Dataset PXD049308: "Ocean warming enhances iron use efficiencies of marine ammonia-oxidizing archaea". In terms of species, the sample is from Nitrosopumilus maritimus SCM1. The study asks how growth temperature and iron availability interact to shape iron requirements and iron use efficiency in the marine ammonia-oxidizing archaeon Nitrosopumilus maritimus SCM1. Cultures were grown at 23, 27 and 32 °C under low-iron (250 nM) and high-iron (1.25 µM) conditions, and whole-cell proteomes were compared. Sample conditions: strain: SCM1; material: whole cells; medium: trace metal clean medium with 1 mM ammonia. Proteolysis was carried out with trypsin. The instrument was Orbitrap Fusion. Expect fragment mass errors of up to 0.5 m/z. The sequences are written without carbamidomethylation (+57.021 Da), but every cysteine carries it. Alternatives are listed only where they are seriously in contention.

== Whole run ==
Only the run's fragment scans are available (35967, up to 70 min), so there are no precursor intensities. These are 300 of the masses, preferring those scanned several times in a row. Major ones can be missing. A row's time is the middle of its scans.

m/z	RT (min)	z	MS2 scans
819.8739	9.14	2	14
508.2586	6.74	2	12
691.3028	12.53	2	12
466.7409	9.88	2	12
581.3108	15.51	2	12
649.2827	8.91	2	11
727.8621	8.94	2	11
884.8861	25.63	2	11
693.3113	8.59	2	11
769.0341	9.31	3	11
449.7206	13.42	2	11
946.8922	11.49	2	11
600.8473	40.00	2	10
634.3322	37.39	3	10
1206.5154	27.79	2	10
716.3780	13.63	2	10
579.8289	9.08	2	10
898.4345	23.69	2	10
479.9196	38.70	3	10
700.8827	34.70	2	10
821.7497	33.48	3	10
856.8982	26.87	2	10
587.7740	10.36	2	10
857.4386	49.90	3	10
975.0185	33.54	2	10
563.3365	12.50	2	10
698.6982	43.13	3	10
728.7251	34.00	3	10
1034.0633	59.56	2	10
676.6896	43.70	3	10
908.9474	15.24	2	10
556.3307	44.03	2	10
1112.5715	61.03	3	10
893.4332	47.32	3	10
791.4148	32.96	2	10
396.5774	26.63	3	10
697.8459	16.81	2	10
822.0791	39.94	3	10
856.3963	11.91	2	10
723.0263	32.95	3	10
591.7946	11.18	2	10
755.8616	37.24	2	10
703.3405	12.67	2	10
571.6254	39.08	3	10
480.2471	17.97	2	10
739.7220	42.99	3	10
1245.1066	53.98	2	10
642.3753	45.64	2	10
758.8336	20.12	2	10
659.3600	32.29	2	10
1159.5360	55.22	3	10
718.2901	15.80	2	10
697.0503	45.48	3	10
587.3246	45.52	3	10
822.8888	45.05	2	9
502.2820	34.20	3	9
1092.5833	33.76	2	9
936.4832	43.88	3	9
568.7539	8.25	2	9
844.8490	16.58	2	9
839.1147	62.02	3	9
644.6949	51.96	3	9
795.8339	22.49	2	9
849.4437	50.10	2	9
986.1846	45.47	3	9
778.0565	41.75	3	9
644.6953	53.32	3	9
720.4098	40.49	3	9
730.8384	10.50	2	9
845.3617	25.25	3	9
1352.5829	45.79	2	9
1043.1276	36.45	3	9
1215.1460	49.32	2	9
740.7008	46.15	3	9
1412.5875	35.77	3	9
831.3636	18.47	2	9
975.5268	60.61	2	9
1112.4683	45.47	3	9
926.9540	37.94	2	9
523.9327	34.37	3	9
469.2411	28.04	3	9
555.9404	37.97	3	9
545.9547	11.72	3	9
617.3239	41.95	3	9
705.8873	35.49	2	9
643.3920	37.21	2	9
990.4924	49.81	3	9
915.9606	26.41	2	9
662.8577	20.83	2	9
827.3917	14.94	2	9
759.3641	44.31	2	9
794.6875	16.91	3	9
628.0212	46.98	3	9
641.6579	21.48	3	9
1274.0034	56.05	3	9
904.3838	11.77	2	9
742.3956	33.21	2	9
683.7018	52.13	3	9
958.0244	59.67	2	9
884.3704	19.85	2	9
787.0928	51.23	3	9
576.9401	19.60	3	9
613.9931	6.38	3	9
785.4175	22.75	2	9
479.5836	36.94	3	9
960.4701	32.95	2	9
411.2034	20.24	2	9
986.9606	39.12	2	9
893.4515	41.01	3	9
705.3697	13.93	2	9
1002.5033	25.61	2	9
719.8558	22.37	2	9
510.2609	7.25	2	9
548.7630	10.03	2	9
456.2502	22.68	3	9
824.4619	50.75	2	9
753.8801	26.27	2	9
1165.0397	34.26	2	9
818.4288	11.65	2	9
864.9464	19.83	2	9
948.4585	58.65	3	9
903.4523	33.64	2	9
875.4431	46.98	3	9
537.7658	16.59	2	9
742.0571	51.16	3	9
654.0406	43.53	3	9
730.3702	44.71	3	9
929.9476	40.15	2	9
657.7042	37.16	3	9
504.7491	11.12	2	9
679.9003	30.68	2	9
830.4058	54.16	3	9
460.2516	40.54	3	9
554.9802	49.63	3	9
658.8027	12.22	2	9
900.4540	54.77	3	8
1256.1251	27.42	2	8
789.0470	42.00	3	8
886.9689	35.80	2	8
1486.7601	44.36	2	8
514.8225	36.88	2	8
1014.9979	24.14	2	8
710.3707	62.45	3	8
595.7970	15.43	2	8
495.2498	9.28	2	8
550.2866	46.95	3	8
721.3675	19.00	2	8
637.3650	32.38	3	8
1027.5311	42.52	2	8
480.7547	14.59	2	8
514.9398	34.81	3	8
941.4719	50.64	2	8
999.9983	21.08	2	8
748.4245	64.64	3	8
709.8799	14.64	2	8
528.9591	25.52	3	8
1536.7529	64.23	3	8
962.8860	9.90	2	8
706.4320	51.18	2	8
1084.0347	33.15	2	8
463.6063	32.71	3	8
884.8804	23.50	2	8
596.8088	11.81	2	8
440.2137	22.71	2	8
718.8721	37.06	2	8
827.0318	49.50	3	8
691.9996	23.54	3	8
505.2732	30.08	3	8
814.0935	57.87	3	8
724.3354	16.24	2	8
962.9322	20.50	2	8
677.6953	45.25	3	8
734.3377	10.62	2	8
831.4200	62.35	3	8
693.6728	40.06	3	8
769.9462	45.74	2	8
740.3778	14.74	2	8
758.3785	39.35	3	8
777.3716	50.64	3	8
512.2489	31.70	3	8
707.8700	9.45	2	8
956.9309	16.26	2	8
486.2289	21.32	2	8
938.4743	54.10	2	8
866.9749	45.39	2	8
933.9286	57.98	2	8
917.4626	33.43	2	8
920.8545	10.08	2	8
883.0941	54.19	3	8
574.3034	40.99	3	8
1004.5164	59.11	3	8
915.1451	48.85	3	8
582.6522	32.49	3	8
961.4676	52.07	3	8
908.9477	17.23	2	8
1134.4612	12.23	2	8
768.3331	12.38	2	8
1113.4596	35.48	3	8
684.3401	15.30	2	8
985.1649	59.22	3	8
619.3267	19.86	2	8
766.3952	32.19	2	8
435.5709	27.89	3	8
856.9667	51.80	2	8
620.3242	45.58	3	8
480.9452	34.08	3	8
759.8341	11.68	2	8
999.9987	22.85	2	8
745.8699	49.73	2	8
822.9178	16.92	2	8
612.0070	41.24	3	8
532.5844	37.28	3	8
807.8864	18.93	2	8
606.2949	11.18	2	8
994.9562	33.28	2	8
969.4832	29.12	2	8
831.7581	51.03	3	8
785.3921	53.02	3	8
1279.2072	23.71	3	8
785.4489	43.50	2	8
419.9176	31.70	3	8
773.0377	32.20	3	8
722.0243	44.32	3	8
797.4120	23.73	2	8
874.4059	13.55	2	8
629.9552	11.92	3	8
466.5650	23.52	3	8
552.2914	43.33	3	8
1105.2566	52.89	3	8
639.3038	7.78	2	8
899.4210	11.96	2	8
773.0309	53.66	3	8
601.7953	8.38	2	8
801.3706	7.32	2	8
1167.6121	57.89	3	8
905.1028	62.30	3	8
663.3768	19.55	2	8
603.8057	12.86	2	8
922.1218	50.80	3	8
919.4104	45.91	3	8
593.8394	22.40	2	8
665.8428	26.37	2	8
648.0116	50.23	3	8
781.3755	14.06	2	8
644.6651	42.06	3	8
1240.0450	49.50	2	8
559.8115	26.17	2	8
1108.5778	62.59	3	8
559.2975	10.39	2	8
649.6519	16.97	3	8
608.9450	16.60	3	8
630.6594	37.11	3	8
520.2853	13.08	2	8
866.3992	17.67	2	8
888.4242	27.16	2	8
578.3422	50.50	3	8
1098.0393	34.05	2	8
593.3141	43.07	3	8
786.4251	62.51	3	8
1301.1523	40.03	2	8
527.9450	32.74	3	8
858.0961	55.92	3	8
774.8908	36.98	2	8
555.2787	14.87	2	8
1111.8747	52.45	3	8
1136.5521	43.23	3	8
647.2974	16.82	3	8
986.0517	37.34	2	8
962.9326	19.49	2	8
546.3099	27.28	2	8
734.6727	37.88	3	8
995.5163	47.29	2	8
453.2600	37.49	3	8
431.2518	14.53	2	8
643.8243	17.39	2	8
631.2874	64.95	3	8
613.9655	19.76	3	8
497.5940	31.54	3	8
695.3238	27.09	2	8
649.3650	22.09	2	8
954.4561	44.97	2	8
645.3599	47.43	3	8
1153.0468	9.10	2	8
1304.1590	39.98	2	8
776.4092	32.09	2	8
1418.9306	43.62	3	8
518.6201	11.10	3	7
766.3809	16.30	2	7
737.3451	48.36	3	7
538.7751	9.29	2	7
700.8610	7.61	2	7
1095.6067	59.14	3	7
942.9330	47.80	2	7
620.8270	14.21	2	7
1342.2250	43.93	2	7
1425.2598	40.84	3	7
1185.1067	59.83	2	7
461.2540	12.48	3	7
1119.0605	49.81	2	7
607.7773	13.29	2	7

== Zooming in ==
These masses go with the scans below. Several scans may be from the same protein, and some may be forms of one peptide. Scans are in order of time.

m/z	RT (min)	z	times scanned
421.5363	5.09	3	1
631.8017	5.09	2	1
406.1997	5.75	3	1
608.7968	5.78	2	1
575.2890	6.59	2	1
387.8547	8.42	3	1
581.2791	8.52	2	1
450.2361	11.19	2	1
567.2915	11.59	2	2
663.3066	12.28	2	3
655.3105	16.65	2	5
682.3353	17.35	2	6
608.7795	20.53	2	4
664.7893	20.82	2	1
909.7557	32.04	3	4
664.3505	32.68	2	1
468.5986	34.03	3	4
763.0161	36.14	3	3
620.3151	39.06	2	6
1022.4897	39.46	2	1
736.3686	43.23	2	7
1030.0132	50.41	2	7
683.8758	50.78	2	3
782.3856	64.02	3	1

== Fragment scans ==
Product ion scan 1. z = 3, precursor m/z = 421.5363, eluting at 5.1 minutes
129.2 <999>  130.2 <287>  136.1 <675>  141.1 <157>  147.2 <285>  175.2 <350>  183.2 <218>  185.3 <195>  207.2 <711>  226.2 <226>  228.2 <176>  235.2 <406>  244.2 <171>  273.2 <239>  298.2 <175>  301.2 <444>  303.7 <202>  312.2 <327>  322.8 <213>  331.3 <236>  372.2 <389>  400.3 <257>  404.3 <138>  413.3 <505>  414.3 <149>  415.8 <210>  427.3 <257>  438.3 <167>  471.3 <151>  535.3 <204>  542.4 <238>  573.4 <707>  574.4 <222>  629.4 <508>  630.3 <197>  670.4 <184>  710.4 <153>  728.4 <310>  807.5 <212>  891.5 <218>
Matched peaks: 207.2 -> a2, 136.1 -> Y immonium, 629.4 -> y5, 413.3 -> y3, 235.2 -> b2, 372.2 -> b3, 175.2 -> y1, 312.2 -> y2, 728.4 -> y6, 542.4 -> y4, 891.5 -> y7, 415.8 -> parent-H2O(3+), 535.3 -> b4, 630.3 -> y5 M+1, 710.4 -> y6-H2O, 414.3 -> y3 M+1
Leading candidate: AYHYVSETHR, high, 99%
From: Gamma-glutamyltransferase (Nmar_1004, A9A3G8)

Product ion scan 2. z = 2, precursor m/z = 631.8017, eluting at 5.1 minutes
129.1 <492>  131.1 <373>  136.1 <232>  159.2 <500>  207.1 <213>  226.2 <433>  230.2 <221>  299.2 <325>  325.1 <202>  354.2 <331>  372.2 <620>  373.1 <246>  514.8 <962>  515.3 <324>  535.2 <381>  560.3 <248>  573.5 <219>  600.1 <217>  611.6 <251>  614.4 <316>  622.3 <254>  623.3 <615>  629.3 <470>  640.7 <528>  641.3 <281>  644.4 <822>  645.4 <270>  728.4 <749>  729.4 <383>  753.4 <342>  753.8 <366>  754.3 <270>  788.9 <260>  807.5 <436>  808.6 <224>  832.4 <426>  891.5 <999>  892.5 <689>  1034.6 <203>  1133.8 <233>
The same neutral mass as scan 1, at another charge and at about the same time. The peaks in common include that scan's b3, b4, y5, y6 and y7.
Matched peaks: 891.5 -> y7, 514.8 -> y8(2+), 728.4 -> y6, 892.5 -> y7 M+1, 372.2 -> b3, 629.3 -> y5, 832.4 -> b7-H2O, 729.4 -> y6 M+1, 535.2 -> b4, 354.2 -> b3-H2O, 136.1 -> Y immonium, 207.1 -> a2
Leading candidate: AYHYVSETHR, fairly high, 90%
From: Gamma-glutamyltransferase (Nmar_1004, A9A3G8)

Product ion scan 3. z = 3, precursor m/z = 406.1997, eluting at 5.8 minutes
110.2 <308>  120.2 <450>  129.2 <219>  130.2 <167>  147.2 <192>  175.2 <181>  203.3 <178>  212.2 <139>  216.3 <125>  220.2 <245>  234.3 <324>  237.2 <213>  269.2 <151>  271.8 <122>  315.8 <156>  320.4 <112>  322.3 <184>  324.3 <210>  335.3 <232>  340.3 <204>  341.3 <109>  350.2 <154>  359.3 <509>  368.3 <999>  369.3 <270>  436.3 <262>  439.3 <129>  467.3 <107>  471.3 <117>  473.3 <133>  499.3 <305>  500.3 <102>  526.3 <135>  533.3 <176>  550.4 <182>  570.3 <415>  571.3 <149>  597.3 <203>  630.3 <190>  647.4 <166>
Matched peaks: 368.3 -> b3, 570.3 -> b5, 234.3 -> y2, 110.2 -> H immonium, 499.3 -> b4, 369.3 -> b3 M+1, 436.3 -> y4, 335.3 -> y3, 324.3 -> y6(2+), 340.3 -> a3, 147.2 -> y1, 550.4 -> y5, 203.3 -> a2, 533.3 -> y5-NH3, 647.4 -> y6, 350.2 -> b3-H2O, 571.3 -> b5 M+1, 471.3 -> a4, 500.3 -> b4 M+1
Leading candidate: MVHMAPNTTSK, high, 99%
From: FeS assembly protein SufB (Nmar_0495, A9A1A5)

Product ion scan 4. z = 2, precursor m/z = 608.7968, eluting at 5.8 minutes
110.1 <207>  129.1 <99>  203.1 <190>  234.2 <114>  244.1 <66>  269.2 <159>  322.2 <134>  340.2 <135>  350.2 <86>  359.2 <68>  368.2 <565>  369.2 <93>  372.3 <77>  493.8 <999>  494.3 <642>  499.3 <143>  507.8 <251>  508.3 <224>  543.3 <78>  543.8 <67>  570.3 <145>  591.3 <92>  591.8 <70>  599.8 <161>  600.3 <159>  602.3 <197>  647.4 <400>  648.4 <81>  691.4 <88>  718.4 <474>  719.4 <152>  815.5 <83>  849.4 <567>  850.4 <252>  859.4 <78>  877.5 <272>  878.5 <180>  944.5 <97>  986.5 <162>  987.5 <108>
The same neutral mass as scan 3, in a different charge state and at about the same time. The peaks in common include that scan's b3, b4, b5, y2 and y6.
Matched peaks: 493.8 -> y9(2+), 849.4 -> y8, 368.2 -> b3, 718.4 -> y7, 647.4 -> y6, 850.4 -> y8 M+1, 110.1 -> H immonium, 203.1 -> a2, 986.5 -> y9, 599.8 -> parent-H2O(2+), 719.4 -> y7 M+1, 570.3 -> b5, 499.3 -> b4, 340.2 -> a3, 234.2 -> y2, 987.5 -> y9 M+1, 129.1 -> y1-H2O, 369.2 -> b3 M+1, 350.2 -> b3-H2O, 648.4 -> y6 M+1, 543.3 -> y10(2+)
Leading candidate: MVHMAPNTTSK, high, 99%
From: FeS assembly protein SufB (Nmar_0495, A9A1A5)

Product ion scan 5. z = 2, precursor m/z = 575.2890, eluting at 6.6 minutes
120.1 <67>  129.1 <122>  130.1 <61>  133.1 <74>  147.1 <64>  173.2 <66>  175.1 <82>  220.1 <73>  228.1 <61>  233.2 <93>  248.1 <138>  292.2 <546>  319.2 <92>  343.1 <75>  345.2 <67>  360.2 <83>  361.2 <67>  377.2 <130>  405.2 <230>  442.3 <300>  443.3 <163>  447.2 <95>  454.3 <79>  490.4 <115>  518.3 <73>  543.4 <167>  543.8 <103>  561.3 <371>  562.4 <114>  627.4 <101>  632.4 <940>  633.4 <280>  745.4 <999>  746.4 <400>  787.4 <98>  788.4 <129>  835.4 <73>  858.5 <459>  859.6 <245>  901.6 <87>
Matched peaks: 745.4 -> y7, 632.4 -> y6, 292.2 -> b3, 858.5 -> y8, 746.4 -> y7 M+1, 561.3 -> y5, 633.4 -> y6 M+1, 859.6 -> y8 M+1, 405.2 -> b4, 543.4 -> y5-H2O, 377.2 -> a4, 562.4 -> y5 M+1, 447.2 -> y4, 319.2 -> y3, 175.1 -> y1, 518.3 -> b5
Leading candidate: SGM(+15.99)ILANQSGR, high, 99%
From: DNA-directed RNA polymerase subunit Rpo7 (rpo7, A9A1F2)

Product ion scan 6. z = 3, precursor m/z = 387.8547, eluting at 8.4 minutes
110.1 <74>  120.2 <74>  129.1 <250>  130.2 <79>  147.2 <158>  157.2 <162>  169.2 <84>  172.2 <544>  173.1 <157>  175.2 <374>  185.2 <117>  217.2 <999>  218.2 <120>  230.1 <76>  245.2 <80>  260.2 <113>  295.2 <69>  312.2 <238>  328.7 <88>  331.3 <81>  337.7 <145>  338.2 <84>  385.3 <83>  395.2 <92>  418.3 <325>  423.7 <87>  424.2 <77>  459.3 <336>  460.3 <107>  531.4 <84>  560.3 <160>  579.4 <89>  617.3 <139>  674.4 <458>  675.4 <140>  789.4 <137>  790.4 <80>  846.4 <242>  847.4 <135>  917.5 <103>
Matched peaks: 217.2 -> a2, 674.4 -> y6, 175.2 -> y1, 459.3 -> y3 or y9(2+), 846.4 -> y8, 312.2 -> y2, 157.2 -> y1-H2O, 560.3 -> y4, 337.7 -> y6(2+), 675.4 -> y6 M+1, 617.3 -> y5, 789.4 -> y7, 847.4 -> y8 M+1, 917.5 -> y9, 395.2 -> y7(2+), 328.7 -> y6-H2O(2+), 423.7 -> y8(2+), 245.2 -> b2, 790.4 -> y7 M+1, 230.1 -> y3(2+), 110.1 -> H immonium, 120.2 -> F immonium, 295.2 -> y2-NH3
Leading candidate: MIAGDGGTFHR, high, 99%
From: DNA-directed RNA polymerase subunit Rpo7 (rpo7, A9A1F2)

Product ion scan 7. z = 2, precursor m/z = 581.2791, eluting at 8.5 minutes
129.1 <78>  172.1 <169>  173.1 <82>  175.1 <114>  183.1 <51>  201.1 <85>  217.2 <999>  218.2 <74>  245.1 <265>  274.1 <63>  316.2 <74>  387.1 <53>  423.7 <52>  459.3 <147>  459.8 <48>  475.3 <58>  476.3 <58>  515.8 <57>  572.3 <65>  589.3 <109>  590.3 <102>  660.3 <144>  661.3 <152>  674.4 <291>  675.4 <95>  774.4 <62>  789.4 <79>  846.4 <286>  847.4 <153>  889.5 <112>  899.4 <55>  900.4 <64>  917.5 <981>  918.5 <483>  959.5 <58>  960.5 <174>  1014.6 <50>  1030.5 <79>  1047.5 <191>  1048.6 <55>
The same neutral mass as scan 6, at another charge and at about the same time. Recurring here: scan 6's b2, y1, y6, y7, y8, y8(2+) and y9.
Matched peaks: 217.2 -> a2, 917.5 -> y9, 918.5 -> y9 M+1, 674.4 -> y6, 846.4 -> y8, 245.1 -> b2, 847.4 -> y8 M+1, 459.3 -> y3, 175.1 -> y1, 675.4 -> y6 M+1, 1030.5 -> y10, 789.4 -> y7, 316.2 -> b3, 572.3 -> parent-H2O(2+), 900.4 -> y9-NH3, 959.5 -> a10, 515.8 -> y10(2+), 899.4 -> y9-H2O, 423.7 -> y8(2+)
Leading candidate: MIAGDGGTFHR, high, 99%
From: DNA-directed RNA polymerase subunit Rpo7 (rpo7, A9A1F2)

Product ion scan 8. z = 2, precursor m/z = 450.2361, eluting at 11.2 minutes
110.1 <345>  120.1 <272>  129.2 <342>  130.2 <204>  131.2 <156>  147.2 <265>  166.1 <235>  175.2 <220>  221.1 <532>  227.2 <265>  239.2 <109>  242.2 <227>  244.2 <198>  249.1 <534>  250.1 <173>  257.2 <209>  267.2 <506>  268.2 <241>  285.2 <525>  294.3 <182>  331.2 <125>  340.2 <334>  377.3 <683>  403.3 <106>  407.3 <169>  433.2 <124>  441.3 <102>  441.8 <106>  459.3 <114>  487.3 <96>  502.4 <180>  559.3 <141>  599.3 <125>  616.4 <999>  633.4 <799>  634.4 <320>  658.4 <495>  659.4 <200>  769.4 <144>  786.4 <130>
Matched peaks: 633.4 -> y5, 249.1 -> b2-H2O, 267.2 -> b2, 110.1 -> H immonium, 129.2 -> y1-H2O, 634.4 -> y5 M+1, 120.1 -> F immonium, 147.2 -> y1, 294.3 -> y2, 407.3 -> y3, 239.2 -> a2, 441.3 -> parent-H2O(2+)
Leading candidate: EHPELFK, high, 99%
From: FeS assembly protein SufB (Nmar_0495, A9A1A5)

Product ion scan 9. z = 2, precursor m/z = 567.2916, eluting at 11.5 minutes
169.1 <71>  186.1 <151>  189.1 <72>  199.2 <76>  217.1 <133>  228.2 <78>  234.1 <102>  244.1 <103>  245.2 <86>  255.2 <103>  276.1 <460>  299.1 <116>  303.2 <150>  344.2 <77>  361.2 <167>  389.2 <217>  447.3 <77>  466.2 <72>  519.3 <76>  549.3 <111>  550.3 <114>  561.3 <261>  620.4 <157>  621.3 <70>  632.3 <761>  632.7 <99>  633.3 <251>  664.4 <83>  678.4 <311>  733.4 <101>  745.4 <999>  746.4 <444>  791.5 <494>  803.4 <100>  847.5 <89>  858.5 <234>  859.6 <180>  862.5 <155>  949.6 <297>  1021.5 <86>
Against scan 5, this peptide measures about 15.99 Da lighter. The peaks in common include that scan's y4, y5, y6, y7 and y8. Shifted by that mass: that scan's b3 to 276.1, b4 to 389.2.
Matched peaks: 745.4 -> y7, 632.3 -> y6, 276.1 -> b3, 746.4 -> y7 M+1, 561.3 -> y5, 858.5 -> y8, 389.2 -> b4, 361.2 -> a4, 447.3 -> y4
Leading candidate: SGMILANQSGR, high, 99%
From: DNA-directed RNA polymerase subunit Rpo7 (rpo7, A9A1F2)

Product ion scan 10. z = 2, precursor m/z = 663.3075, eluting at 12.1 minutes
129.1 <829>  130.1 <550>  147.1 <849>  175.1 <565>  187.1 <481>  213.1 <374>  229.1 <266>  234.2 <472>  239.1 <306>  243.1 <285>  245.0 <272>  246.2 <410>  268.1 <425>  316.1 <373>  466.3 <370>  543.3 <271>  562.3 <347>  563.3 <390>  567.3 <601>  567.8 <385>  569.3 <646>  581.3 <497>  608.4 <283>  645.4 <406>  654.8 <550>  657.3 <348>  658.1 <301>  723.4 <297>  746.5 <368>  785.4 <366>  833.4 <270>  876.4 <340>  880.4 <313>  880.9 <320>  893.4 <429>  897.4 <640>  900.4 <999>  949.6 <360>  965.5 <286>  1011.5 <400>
Matched peaks: 147.1 -> y1, 129.1 -> y1-H2O, 175.1 -> a2, 234.2 -> y2, 893.4 -> y7, 746.5 -> y6, 562.3 -> y9(2+) or b5-H2O
Leading candidate: DSTEM(+15.99)YVHLSK, high, 99%
From: FeS assembly protein SufB (Nmar_0495, A9A1A5)

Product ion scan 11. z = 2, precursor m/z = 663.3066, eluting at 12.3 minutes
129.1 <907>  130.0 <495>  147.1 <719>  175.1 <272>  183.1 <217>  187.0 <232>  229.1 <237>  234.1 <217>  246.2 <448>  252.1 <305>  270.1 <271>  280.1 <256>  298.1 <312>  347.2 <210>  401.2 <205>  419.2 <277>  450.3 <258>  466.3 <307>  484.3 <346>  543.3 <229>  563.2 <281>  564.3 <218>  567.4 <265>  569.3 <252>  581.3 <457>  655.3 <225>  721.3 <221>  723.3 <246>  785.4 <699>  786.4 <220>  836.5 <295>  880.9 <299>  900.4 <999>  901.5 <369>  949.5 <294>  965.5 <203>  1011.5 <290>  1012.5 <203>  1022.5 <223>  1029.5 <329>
Matched peaks: 129.1 -> y1-H2O, 147.1 -> y1, 484.3 -> y4, 175.1 -> a2, 1022.5 -> y8, 234.1 -> y2, 347.2 -> y3
Leading candidate: DSTEM(+15.99)YVHLSK, high, 99%
From: FeS assembly protein SufB (Nmar_0495, A9A1A5)

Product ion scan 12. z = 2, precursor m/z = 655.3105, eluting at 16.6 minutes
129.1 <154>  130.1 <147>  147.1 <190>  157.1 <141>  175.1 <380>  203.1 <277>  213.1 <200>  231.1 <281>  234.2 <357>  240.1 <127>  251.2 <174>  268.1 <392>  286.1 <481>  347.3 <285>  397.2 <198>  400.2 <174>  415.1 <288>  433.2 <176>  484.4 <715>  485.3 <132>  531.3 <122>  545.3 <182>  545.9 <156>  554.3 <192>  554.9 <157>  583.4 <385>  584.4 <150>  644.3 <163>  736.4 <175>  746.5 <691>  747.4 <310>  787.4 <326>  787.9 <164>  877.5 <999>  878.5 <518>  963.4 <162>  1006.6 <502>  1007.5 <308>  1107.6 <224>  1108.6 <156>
Against scan 11, this peptide measures about 15.99 Da lighter. The peaks in common include scan 11's y1, y2, y3 and y4. Shifted by that mass: scan 11's y8 to 1006.6.
Matched peaks: 877.5 -> y7, 484.4 -> y4, 746.5 -> y6, 878.5 -> y7 M+1, 1006.6 -> y8, 286.1 -> b3-H2O, 583.4 -> y5, 175.1 -> a2, 234.2 -> y2, 747.4 -> y6 M+1, 1007.5 -> y8 M+1, 415.1 -> b4-H2O, 347.3 -> y3, 203.1 -> b2, 1107.6 -> y9, 554.3 -> y9(2+), 147.1 -> y1, 545.3 -> y9-H2O(2+), 433.2 -> b4, 963.4 -> b8, 1108.6 -> y9 M+1, 129.1 -> y1-H2O, 584.4 -> y5 M+1, 485.3 -> y4 M+1
Leading candidate: DSTEMYVHLSK, high, 99%
From: FeS assembly protein SufB (Nmar_0495, A9A1A5)

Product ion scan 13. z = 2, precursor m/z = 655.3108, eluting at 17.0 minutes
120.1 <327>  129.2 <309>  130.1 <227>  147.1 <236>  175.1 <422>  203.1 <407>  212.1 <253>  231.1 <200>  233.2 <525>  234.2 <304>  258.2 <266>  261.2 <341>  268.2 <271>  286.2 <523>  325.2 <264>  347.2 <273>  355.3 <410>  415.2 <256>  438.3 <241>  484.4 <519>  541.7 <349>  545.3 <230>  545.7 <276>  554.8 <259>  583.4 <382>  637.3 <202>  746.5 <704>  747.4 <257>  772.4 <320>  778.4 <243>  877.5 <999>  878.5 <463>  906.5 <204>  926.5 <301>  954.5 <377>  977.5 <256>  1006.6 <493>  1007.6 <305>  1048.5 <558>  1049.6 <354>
The same precursor as scan 12 and at about the same time. The peaks in common include that scan's b2, y1, y3, y4, y5, y6, y7 and y8.
Matched peaks: 877.5 -> y7, 746.5 -> y6, 286.2 -> b3-H2O, 484.4 -> y4, 1006.6 -> y8, 878.5 -> y7 M+1, 175.1 -> a2, 203.1 -> b2, 583.4 -> y5, 129.2 -> y1-H2O, 1007.6 -> y8 M+1, 347.2 -> y3, 747.4 -> y6 M+1, 415.2 -> b4-H2O, 147.1 -> y1, 545.3 -> y9-H2O(2+)
Leading candidate: DSTEMYVHLSK, high, 99%
From: FeS assembly protein SufB (Nmar_0495, A9A1A5)

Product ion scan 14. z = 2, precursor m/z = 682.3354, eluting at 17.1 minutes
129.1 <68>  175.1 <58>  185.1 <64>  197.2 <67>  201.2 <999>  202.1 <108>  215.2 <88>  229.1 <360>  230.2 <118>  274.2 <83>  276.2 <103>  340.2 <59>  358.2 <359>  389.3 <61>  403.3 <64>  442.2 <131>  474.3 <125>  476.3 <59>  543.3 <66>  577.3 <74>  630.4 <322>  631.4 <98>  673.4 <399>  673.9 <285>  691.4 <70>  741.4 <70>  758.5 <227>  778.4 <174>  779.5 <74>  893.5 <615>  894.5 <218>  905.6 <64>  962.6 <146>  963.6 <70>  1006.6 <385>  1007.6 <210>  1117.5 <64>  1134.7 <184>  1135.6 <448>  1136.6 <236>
Matched peaks: 673.4 -> parent-H2O(2+), 630.4 -> y6, 758.5 -> y7, 1134.7 -> y11, 962.6 -> y9, 442.2 -> b5-NH3, 474.3 -> y4, 230.2 -> b2, 631.4 -> y6 M+1, 274.2 -> y2, 963.6 -> y9 M+1, 741.4 -> y7-NH3, 1117.5 -> y11-NH3, 403.3 -> y3, 905.6 -> y8, 175.1 -> y1
Leading candidate: QTGDGFQGVAEVR, high, 99%
From: Gamma-glutamyltransferase (Nmar_1004, A9A3G8)

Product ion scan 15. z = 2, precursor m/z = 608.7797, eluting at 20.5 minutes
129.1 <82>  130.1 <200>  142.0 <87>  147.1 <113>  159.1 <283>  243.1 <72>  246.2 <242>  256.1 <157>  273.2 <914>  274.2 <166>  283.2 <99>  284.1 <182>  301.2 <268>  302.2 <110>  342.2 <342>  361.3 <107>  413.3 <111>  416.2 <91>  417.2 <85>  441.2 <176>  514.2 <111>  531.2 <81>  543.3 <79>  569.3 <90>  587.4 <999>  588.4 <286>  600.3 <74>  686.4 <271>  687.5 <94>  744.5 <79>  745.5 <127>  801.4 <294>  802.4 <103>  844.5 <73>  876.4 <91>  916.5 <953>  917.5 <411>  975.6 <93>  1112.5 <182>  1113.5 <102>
Matched peaks: 587.4 -> y5, 916.5 -> y8, 273.2 -> a2, 917.5 -> y8 M+1, 801.4 -> y7, 588.4 -> y5 M+1, 159.1 -> W immonium, 686.4 -> y6, 301.2 -> b2, 246.2 -> y2, 130.1 -> y1-NH3, 284.1 -> b2-NH3, 147.1 -> y1, 514.2 -> b4-NH3, 361.3 -> y3, 802.4 -> y7 M+1, 283.2 -> b2-H2O, 687.5 -> y6 M+1, 416.2 -> b3, 569.3 -> y5-H2O, 129.1 -> y1-H2O, 531.2 -> b4
Leading candidate: NWDDVPEDVK, high, 99%
From: FeS assembly protein SufB (Nmar_0495, A9A1A5)

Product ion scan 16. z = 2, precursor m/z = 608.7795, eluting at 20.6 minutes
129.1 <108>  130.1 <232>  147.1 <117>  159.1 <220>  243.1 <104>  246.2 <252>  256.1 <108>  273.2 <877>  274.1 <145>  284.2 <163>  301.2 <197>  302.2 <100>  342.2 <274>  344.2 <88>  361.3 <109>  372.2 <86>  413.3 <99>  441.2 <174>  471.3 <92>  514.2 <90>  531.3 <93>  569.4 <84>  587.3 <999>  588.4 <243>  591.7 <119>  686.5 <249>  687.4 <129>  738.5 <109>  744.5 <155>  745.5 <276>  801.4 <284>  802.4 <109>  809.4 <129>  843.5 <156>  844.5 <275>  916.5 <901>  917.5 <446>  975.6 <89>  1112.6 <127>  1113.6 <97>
Same precursor as scan 15 and at about the same time. The peaks in common include that scan's b4, y1, y2, y3, y5, y6, y7 and y8.
Matched peaks: 587.3 -> y5, 916.5 -> y8, 273.2 -> a2, 917.5 -> y8 M+1, 801.4 -> y7, 246.2 -> y2, 686.5 -> y6, 588.4 -> y5 M+1, 130.1 -> y1-NH3, 159.1 -> W immonium, 301.2 -> b2, 284.2 -> b2-NH3, 687.4 -> y6 M+1, 147.1 -> y1, 361.3 -> y3, 802.4 -> y7 M+1, 129.1 -> y1-H2O, 531.3 -> b4, 514.2 -> b4-NH3, 569.4 -> y5-H2O
Leading candidate: NWDDVPEDVK, high, 99%
From: FeS assembly protein SufB (Nmar_0495, A9A1A5)

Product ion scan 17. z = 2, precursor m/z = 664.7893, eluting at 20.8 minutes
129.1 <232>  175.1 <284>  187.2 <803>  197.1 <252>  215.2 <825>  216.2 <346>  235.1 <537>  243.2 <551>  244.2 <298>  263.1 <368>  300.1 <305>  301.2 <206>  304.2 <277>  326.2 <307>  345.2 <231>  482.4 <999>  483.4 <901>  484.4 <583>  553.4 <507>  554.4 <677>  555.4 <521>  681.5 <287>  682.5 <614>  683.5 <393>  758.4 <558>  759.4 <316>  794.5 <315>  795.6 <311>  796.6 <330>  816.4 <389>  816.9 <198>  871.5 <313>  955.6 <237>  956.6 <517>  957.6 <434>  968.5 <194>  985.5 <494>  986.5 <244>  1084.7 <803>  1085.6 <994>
Matched peaks: 215.2 -> b2, 187.2 -> a2, 758.4 -> y6, 553.4 -> b5-H2O, 985.5 -> y8, 759.4 -> y6 M+1, 871.5 -> y7, 326.2 -> b3-H2O, 197.1 -> b2-H2O, 986.5 -> y8 M+1, 129.1 -> y1-H2O, 968.5 -> y8-NH3
Leading candidate: (+42.01)-ATENLDMDYSK, high, 99%
From: FeS assembly protein SufB (Nmar_0495, A9A1A5)

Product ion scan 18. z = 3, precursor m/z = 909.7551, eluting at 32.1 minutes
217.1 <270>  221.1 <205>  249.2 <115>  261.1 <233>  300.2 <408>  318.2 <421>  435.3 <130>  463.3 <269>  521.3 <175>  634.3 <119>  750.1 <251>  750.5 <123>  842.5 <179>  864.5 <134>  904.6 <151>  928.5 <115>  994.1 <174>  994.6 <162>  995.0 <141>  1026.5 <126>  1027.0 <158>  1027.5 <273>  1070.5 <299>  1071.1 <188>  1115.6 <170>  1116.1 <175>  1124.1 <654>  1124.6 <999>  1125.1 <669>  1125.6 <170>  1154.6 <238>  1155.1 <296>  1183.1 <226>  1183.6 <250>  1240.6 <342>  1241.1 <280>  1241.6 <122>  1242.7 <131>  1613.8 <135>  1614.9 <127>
Matched peaks: 1124.1 -> y20(2+), 318.2 -> b3, 300.2 -> b3-H2O, 217.1 -> b2, 463.3 -> b4-H2O, 842.5 -> y8, 994.1 -> y18(2+) or b17(2+), 1613.8 -> y15, 1242.7 -> y12, 1614.9 -> y15 M+1, 750.5 -> y14(2+), 928.5 -> y17(2+)
Leading candidate: TDTYPYMEINQEDATITHEATVGK, fairly high, 90%
From: FeS assembly protein SufB (Nmar_0495, A9A1A5)

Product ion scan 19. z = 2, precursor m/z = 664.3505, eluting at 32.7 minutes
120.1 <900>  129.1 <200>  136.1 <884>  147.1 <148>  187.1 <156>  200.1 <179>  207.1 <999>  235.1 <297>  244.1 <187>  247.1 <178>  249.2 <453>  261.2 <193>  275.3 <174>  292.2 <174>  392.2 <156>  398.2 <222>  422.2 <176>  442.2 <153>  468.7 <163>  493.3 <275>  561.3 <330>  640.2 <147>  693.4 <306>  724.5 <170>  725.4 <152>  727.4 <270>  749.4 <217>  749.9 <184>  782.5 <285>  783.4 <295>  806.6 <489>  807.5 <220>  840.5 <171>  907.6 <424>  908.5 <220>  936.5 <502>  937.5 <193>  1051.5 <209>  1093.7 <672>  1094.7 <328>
Matched peaks: 207.1 -> a2, 120.1 -> F immonium, 136.1 -> Y immonium, 1093.7 -> y11, 806.6 -> y8, 907.6 -> y9, 1094.7 -> y11 M+1, 693.4 -> y7, 235.1 -> b2, 493.3 -> y5, 807.5 -> y8 M+1, 908.5 -> y9 M+1, 129.1 -> y1-H2O, 422.2 -> y4, 292.2 -> b3, 275.3 -> y3, 187.1 -> y2-NH3, 147.1 -> y1
Leading candidate: AYGETLSIAFAGK, high, 99%
From: FeS assembly protein SufB (Nmar_0495, A9A1A5)

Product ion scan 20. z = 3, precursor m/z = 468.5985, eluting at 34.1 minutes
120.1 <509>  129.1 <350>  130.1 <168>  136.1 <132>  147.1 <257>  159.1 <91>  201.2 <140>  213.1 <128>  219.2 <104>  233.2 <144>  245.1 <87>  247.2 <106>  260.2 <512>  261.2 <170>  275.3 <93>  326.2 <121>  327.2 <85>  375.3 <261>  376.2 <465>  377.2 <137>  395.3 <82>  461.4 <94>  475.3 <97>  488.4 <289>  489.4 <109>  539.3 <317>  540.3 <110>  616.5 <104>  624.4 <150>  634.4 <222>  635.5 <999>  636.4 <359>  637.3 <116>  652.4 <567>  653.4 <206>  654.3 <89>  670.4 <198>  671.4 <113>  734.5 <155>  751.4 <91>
Matched peaks: 635.5 -> y5, 652.4 -> b6-H2O, 260.2 -> y2, 120.1 -> F immonium, 376.2 -> b7-H2O(2+), 636.4 -> y5 M+1, 129.1 -> y1-H2O, 539.3 -> b5-H2O, 488.4 -> y4, 375.3 -> y3, 147.1 -> y1, 653.4 -> b6-H2O M+1, 670.4 -> b6, 734.5 -> y6, 671.4 -> b6 M+1, 489.4 -> y4 M+1, 751.4 -> b7-H2O
Leading candidate: ESKPDIVFLDIK, high, 99%
From: Response regulator receiver protein (Nmar_1248, A9A1G5)

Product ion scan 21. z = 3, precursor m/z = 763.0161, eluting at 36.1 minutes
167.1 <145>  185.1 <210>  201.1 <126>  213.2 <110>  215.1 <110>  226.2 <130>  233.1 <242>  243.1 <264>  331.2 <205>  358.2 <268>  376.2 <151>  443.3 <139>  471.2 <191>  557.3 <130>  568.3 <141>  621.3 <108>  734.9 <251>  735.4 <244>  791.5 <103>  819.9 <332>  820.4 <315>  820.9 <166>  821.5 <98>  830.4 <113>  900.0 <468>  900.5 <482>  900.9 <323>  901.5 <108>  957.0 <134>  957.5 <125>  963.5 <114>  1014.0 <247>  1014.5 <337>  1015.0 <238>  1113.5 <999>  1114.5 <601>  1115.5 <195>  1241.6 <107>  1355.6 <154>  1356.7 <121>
Matched peaks: 1113.5 -> y9, 1114.5 -> y9 M+1, 900.0 -> y15(2+), 819.9 -> y14(2+), 358.2 -> b3-H2O, 243.1 -> b2-H2O, 734.9 -> y12(2+), 1014.0 -> y17(2+), 233.1 -> a2, 471.2 -> b4-H2O, 1355.6 -> y11, 376.2 -> b3, 568.3 -> y4, 557.3 -> y9(2+), 1356.7 -> y11 M+1, 830.4 -> y6, 621.3 -> y10(2+) or a5, 1241.6 -> y10, 791.5 -> y13(2+) or a7
Leading candidate: EMDLCGIINKPADFDEYEK, high, 99%
From: Response regulator receiver protein (Nmar_1248, A9A1G5)

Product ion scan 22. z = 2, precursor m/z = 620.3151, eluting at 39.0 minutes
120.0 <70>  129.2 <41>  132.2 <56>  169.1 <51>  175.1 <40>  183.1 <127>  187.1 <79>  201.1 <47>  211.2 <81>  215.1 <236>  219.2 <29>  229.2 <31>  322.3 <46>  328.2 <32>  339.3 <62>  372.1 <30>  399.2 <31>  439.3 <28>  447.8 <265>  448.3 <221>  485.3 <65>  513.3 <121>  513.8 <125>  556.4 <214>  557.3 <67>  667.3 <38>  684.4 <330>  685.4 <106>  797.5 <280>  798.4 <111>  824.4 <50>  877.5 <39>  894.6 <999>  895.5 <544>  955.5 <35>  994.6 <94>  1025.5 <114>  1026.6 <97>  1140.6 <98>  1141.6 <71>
Matched peaks: 894.6 -> y7, 895.5 -> y7 M+1, 684.4 -> y5, 797.5 -> y6, 447.8 -> y7(2+), 215.1 -> b2, 556.4 -> y4 or b5, 513.3 -> y8(2+), 1025.5 -> y8, 798.4 -> y6 M+1, 685.4 -> y5 M+1, 1140.6 -> y9, 187.1 -> a2, 1141.6 -> y9 M+1, 120.0 -> F immonium, 485.3 -> y3, 322.3 -> y2, 175.1 -> y1, 877.5 -> y7-NH3, 328.2 -> b3-H2O, 399.2 -> y6(2+)
Leading candidate: VDMPLQAYFR, high, 99%
From: FeS assembly protein SufB (Nmar_0495, A9A1A5)

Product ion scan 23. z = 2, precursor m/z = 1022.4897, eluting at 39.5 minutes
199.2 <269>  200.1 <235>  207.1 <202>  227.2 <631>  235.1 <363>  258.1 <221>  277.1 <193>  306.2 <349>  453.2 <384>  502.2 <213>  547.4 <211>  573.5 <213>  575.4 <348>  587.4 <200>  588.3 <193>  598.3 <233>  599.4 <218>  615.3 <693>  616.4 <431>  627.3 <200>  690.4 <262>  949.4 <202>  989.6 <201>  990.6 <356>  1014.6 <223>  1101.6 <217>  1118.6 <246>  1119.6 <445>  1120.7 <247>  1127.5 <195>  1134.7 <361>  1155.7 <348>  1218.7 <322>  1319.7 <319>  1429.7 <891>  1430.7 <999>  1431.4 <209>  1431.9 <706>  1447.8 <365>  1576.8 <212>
Matched peaks: 1430.7 -> y14-NH3 M+1, 1429.7 -> y14-NH3, 235.1 -> b2, 306.2 -> b3, 575.4 -> y6, 690.4 -> y7, 1118.6 -> y10, 598.3 -> b5, 1101.6 -> y10-NH3, 207.1 -> a2, 989.6 -> y9, 627.3 -> a6
Leading candidate: AYAYEGATVEWIDGNIGSK, fairly high, 90%
From: FeS assembly protein SufB (Nmar_0495, A9A1A5)

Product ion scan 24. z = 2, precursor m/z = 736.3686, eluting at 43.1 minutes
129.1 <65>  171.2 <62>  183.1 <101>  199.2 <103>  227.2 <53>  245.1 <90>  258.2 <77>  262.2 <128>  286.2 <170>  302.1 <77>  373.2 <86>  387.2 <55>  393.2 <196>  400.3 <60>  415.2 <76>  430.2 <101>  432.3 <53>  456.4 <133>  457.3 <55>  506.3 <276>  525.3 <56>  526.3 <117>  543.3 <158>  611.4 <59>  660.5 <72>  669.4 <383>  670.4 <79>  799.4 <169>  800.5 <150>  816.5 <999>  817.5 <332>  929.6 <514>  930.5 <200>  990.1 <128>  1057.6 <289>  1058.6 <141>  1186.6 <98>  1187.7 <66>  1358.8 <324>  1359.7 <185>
Matched peaks: 816.5 -> y6, 929.6 -> y7, 669.4 -> y5, 817.5 -> y6 M+1, 1358.8 -> y11, 1057.6 -> y8, 506.3 -> y4, 930.5 -> y7 M+1, 393.2 -> y3, 1359.7 -> y11 M+1, 286.2 -> b3, 799.4 -> y6-NH3, 543.3 -> b5, 1058.6 -> y8 M+1, 456.4 -> y7-H2O(2+), 262.2 -> y2, 526.3 -> b5-NH3, 1186.6 -> y9, 245.1 -> y2-NH3, 670.4 -> y5 M+1, 258.2 -> a3, 415.2 -> b4, 1187.7 -> y9 M+1, 171.2 -> b2, 525.3 -> b5-H2O, 387.2 -> a4
Leading candidate: IGDEQIFYLMSR, high, 99%
From: FeS assembly protein SufB (Nmar_0495, A9A1A5)

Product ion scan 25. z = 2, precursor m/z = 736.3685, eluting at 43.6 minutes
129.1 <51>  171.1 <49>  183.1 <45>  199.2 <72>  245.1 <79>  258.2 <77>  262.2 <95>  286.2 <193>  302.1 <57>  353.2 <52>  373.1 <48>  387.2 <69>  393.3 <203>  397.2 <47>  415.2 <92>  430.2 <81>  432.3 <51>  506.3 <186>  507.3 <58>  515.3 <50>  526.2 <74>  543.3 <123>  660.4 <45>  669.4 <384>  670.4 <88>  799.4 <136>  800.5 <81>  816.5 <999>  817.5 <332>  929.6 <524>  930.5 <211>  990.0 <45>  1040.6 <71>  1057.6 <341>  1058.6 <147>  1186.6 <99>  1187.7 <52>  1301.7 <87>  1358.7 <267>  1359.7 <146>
Same precursor as scan 24 and at about the same time. Recurring here: scan 24's y3, y4, y5, y6, y7, y8, y9 and y11.
Matched peaks: 816.5 -> y6, 929.6 -> y7, 669.4 -> y5, 1057.6 -> y8, 817.5 -> y6 M+1, 1358.7 -> y11, 930.5 -> y7 M+1, 393.3 -> y3, 286.2 -> b3, 506.3 -> y4, 1058.6 -> y8 M+1, 1359.7 -> y11 M+1, 799.4 -> y6-NH3, 543.3 -> b5, 1186.6 -> y9, 262.2 -> y2, 415.2 -> b4, 670.4 -> y5 M+1, 1301.7 -> y10, 800.5 -> y6-NH3 M+1, 245.1 -> y2-NH3, 258.2 -> a3, 526.2 -> b5-NH3, 1040.6 -> y8-NH3, 387.2 -> a4, 507.3 -> y4 M+1, 1187.7 -> y9 M+1, 515.3 -> a5, 171.1 -> b2, 397.2 -> b4-H2O
Leading candidate: IGDEQIFYLMSR, high, 99%
From: FeS assembly protein SufB (Nmar_0495, A9A1A5)

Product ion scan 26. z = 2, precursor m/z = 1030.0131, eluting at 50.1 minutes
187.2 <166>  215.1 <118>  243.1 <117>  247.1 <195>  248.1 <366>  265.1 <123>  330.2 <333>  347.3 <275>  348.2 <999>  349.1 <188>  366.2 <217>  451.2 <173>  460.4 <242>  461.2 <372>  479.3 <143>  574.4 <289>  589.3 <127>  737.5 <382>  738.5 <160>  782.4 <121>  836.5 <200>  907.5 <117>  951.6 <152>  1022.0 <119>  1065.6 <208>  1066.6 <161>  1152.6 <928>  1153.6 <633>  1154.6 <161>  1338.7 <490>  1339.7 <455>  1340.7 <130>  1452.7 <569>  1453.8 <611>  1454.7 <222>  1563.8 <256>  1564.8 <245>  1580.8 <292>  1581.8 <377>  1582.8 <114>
Matched peaks: 348.2 -> b3-H2O, 1152.6 -> y10, 1153.6 -> y10 M+1, 1453.8 -> y12 M+1, 1452.7 -> y12, 1338.7 -> y11, 1339.7 -> y11 M+1, 737.5 -> y6, 1581.8 -> b13-H2O, 461.2 -> b4-H2O, 248.1 -> y2, 330.2 -> y3-NH3, 1580.8 -> y13, 574.4 -> y5, 347.3 -> y3, 1563.8 -> y13-NH3, 1564.8 -> y13-NH3 M+1, 460.4 -> y4, 366.2 -> b3, 1065.6 -> y9, 836.5 -> y7, 247.1 -> b2-H2O, 451.2 -> a4, 1066.6 -> y9 M+1, 738.5 -> y6 M+1, 951.6 -> y8, 479.3 -> b4, 589.3 -> b5-H2O, 265.1 -> b2, 907.5 -> b7, 1582.8 -> b13-H2O M+1
Leading candidate: YTTIQNWSNDVYNLVTK, high, 99%
From: FeS assembly protein SufB (Nmar_0495, A9A1A5)

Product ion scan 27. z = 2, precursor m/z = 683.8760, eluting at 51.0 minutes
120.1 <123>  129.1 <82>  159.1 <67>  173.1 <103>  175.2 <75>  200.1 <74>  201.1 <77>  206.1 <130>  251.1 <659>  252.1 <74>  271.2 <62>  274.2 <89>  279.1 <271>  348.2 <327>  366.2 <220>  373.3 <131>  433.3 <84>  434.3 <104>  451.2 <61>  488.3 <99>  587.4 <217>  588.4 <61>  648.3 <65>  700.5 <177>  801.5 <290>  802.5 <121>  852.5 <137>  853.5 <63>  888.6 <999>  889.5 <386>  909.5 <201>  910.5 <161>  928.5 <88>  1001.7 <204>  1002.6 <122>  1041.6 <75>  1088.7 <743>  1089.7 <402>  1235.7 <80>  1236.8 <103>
Matched peaks: 888.6 -> y8, 1088.7 -> y10, 251.1 -> a2, 1089.7 -> y10 M+1, 889.5 -> y8 M+1, 348.2 -> b3-H2O, 801.5 -> y7, 279.1 -> b2, 366.2 -> b3, 587.4 -> y5, 1001.7 -> y9, 700.5 -> y6, 373.3 -> y3, 120.1 -> F immonium, 1002.6 -> y9 M+1, 802.5 -> y7 M+1, 488.3 -> y4, 274.2 -> y2, 1235.7 -> y11, 175.2 -> y1, 588.4 -> y5 M+1, 451.2 -> a4
Leading candidate: MFSISTLVDVVR, high, 99%
From: DNA-directed RNA polymerase subunit Rpo7 (rpo7, A9A1F2)

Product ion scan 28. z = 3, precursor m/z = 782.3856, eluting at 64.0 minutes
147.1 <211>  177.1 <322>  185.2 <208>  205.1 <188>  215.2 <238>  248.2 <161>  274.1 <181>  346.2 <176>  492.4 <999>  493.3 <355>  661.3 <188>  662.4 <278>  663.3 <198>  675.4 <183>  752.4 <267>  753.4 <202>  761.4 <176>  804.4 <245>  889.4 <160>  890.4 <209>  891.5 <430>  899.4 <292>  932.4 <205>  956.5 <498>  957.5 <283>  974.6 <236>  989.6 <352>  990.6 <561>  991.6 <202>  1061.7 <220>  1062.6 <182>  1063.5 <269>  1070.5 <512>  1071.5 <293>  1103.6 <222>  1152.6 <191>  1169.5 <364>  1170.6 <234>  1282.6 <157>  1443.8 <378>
Matched peaks: 492.4 -> y4, 1070.5 -> y9, 956.5 -> y8, 1169.5 -> y10, 493.3 -> y4 M+1, 177.1 -> a2, 1071.5 -> y9 M+1, 899.4 -> y7, 957.5 -> y8 M+1, 1063.5 -> b10, 752.4 -> y6, 1170.6 -> y10 M+1, 147.1 -> y1, 932.4 -> b9-H2O, 205.1 -> b2, 661.3 -> b6-H2O, 274.1 -> b3-H2O, 248.2 -> y2, 1282.6 -> y11
Leading candidate: GFSEEEALSLIVNGFMEPFTK, high, 99%
From: FeS assembly protein SufB (Nmar_0495, A9A1A5)

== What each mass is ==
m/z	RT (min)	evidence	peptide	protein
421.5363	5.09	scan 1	AYHYVSETHR	Gamma-glutamyltransferase (A9A3G8)
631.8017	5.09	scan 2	AYHYVSETHR	Gamma-glutamyltransferase (A9A3G8)
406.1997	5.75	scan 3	MVHMAPNTTSK	FeS assembly protein SufB (A9A1A5)
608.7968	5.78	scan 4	MVHMAPNTTSK	FeS assembly protein SufB (A9A1A5)
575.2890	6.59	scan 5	SGM(+15.99)ILANQSGR	rpo7
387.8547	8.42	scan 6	MIAGDGGTFHR	rpo7
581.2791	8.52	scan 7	MIAGDGGTFHR	rpo7
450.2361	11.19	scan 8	EHPELFK	FeS assembly protein SufB (A9A1A5)
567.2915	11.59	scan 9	SGMILANQSGR	rpo7
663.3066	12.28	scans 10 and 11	DSTEM(+15.99)YVHLSK	FeS assembly protein SufB (A9A1A5)
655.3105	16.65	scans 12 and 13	DSTEMYVHLSK	FeS assembly protein SufB (A9A1A5)
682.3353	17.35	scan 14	QTGDGFQGVAEVR	Gamma-glutamyltransferase (A9A3G8)
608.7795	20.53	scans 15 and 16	NWDDVPEDVK	FeS assembly protein SufB (A9A1A5)
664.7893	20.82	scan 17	(+42.01)-ATENLDMDYSK	FeS assembly protein SufB (A9A1A5)
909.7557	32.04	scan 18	TDTYPYMEINQEDATITHEATVGK	FeS assembly protein SufB (A9A1A5)
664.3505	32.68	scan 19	AYGETLSIAFAGK	FeS assembly protein SufB (A9A1A5)
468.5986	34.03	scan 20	ESKPDIVFLDIK	Response regulator receiver protein (A9A1G5)
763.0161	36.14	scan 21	EMDLCGIINKPADFDEYEK	Response regulator receiver protein (A9A1G5)
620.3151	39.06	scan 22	VDMPLQAYFR	FeS assembly protein SufB (A9A1A5)
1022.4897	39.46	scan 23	AYAYEGATVEWIDGNIGSK	FeS assembly protein SufB (A9A1A5)
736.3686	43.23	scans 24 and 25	IGDEQIFYLMSR	FeS assembly protein SufB (A9A1A5)
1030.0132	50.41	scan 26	YTTIQNWSNDVYNLVTK	FeS assembly protein SufB (A9A1A5)
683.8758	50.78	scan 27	MFSISTLVDVVR	rpo7
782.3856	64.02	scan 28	GFSEEEALSLIVNGFMEPFTK	FeS assembly protein SufB (A9A1A5)

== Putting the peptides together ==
- Scans 1, 2 and 14: 2 peptides of Gamma-glutamyltransferase (Nmar_1004, A9A3G8). These scans cover residues 291-300 and 520-532 of its 541 residues.
- Scans 3, 4, 8, 10, 11, 12, 13, 15, 16, 17, 18, 19, 22, 23, 24, 25, 26 and 28: 12 peptides of FeS assembly protein SufB (Nmar_0495, A9A1A5). These scans cover residues 2-12, 17-27, 92-101, 153-159, 195-204, 259-275, 277-295, 310-322, 332-342 and 387-443 of its 466 residues.
- Scans 5, 6, 7, 9 and 27: 3 peptides of DNA-directed RNA polymerase subunit Rpo7 (rpo7, A9A1F2). These scans cover residues 1-12, 59-69 and 124-134 of its 198 residues.
- Scans 20 and 21: 2 peptides of Response regulator receiver protein (Nmar_1248, A9A1G5). These scans cover residues 24-35 and 75-93 of its 102 residues.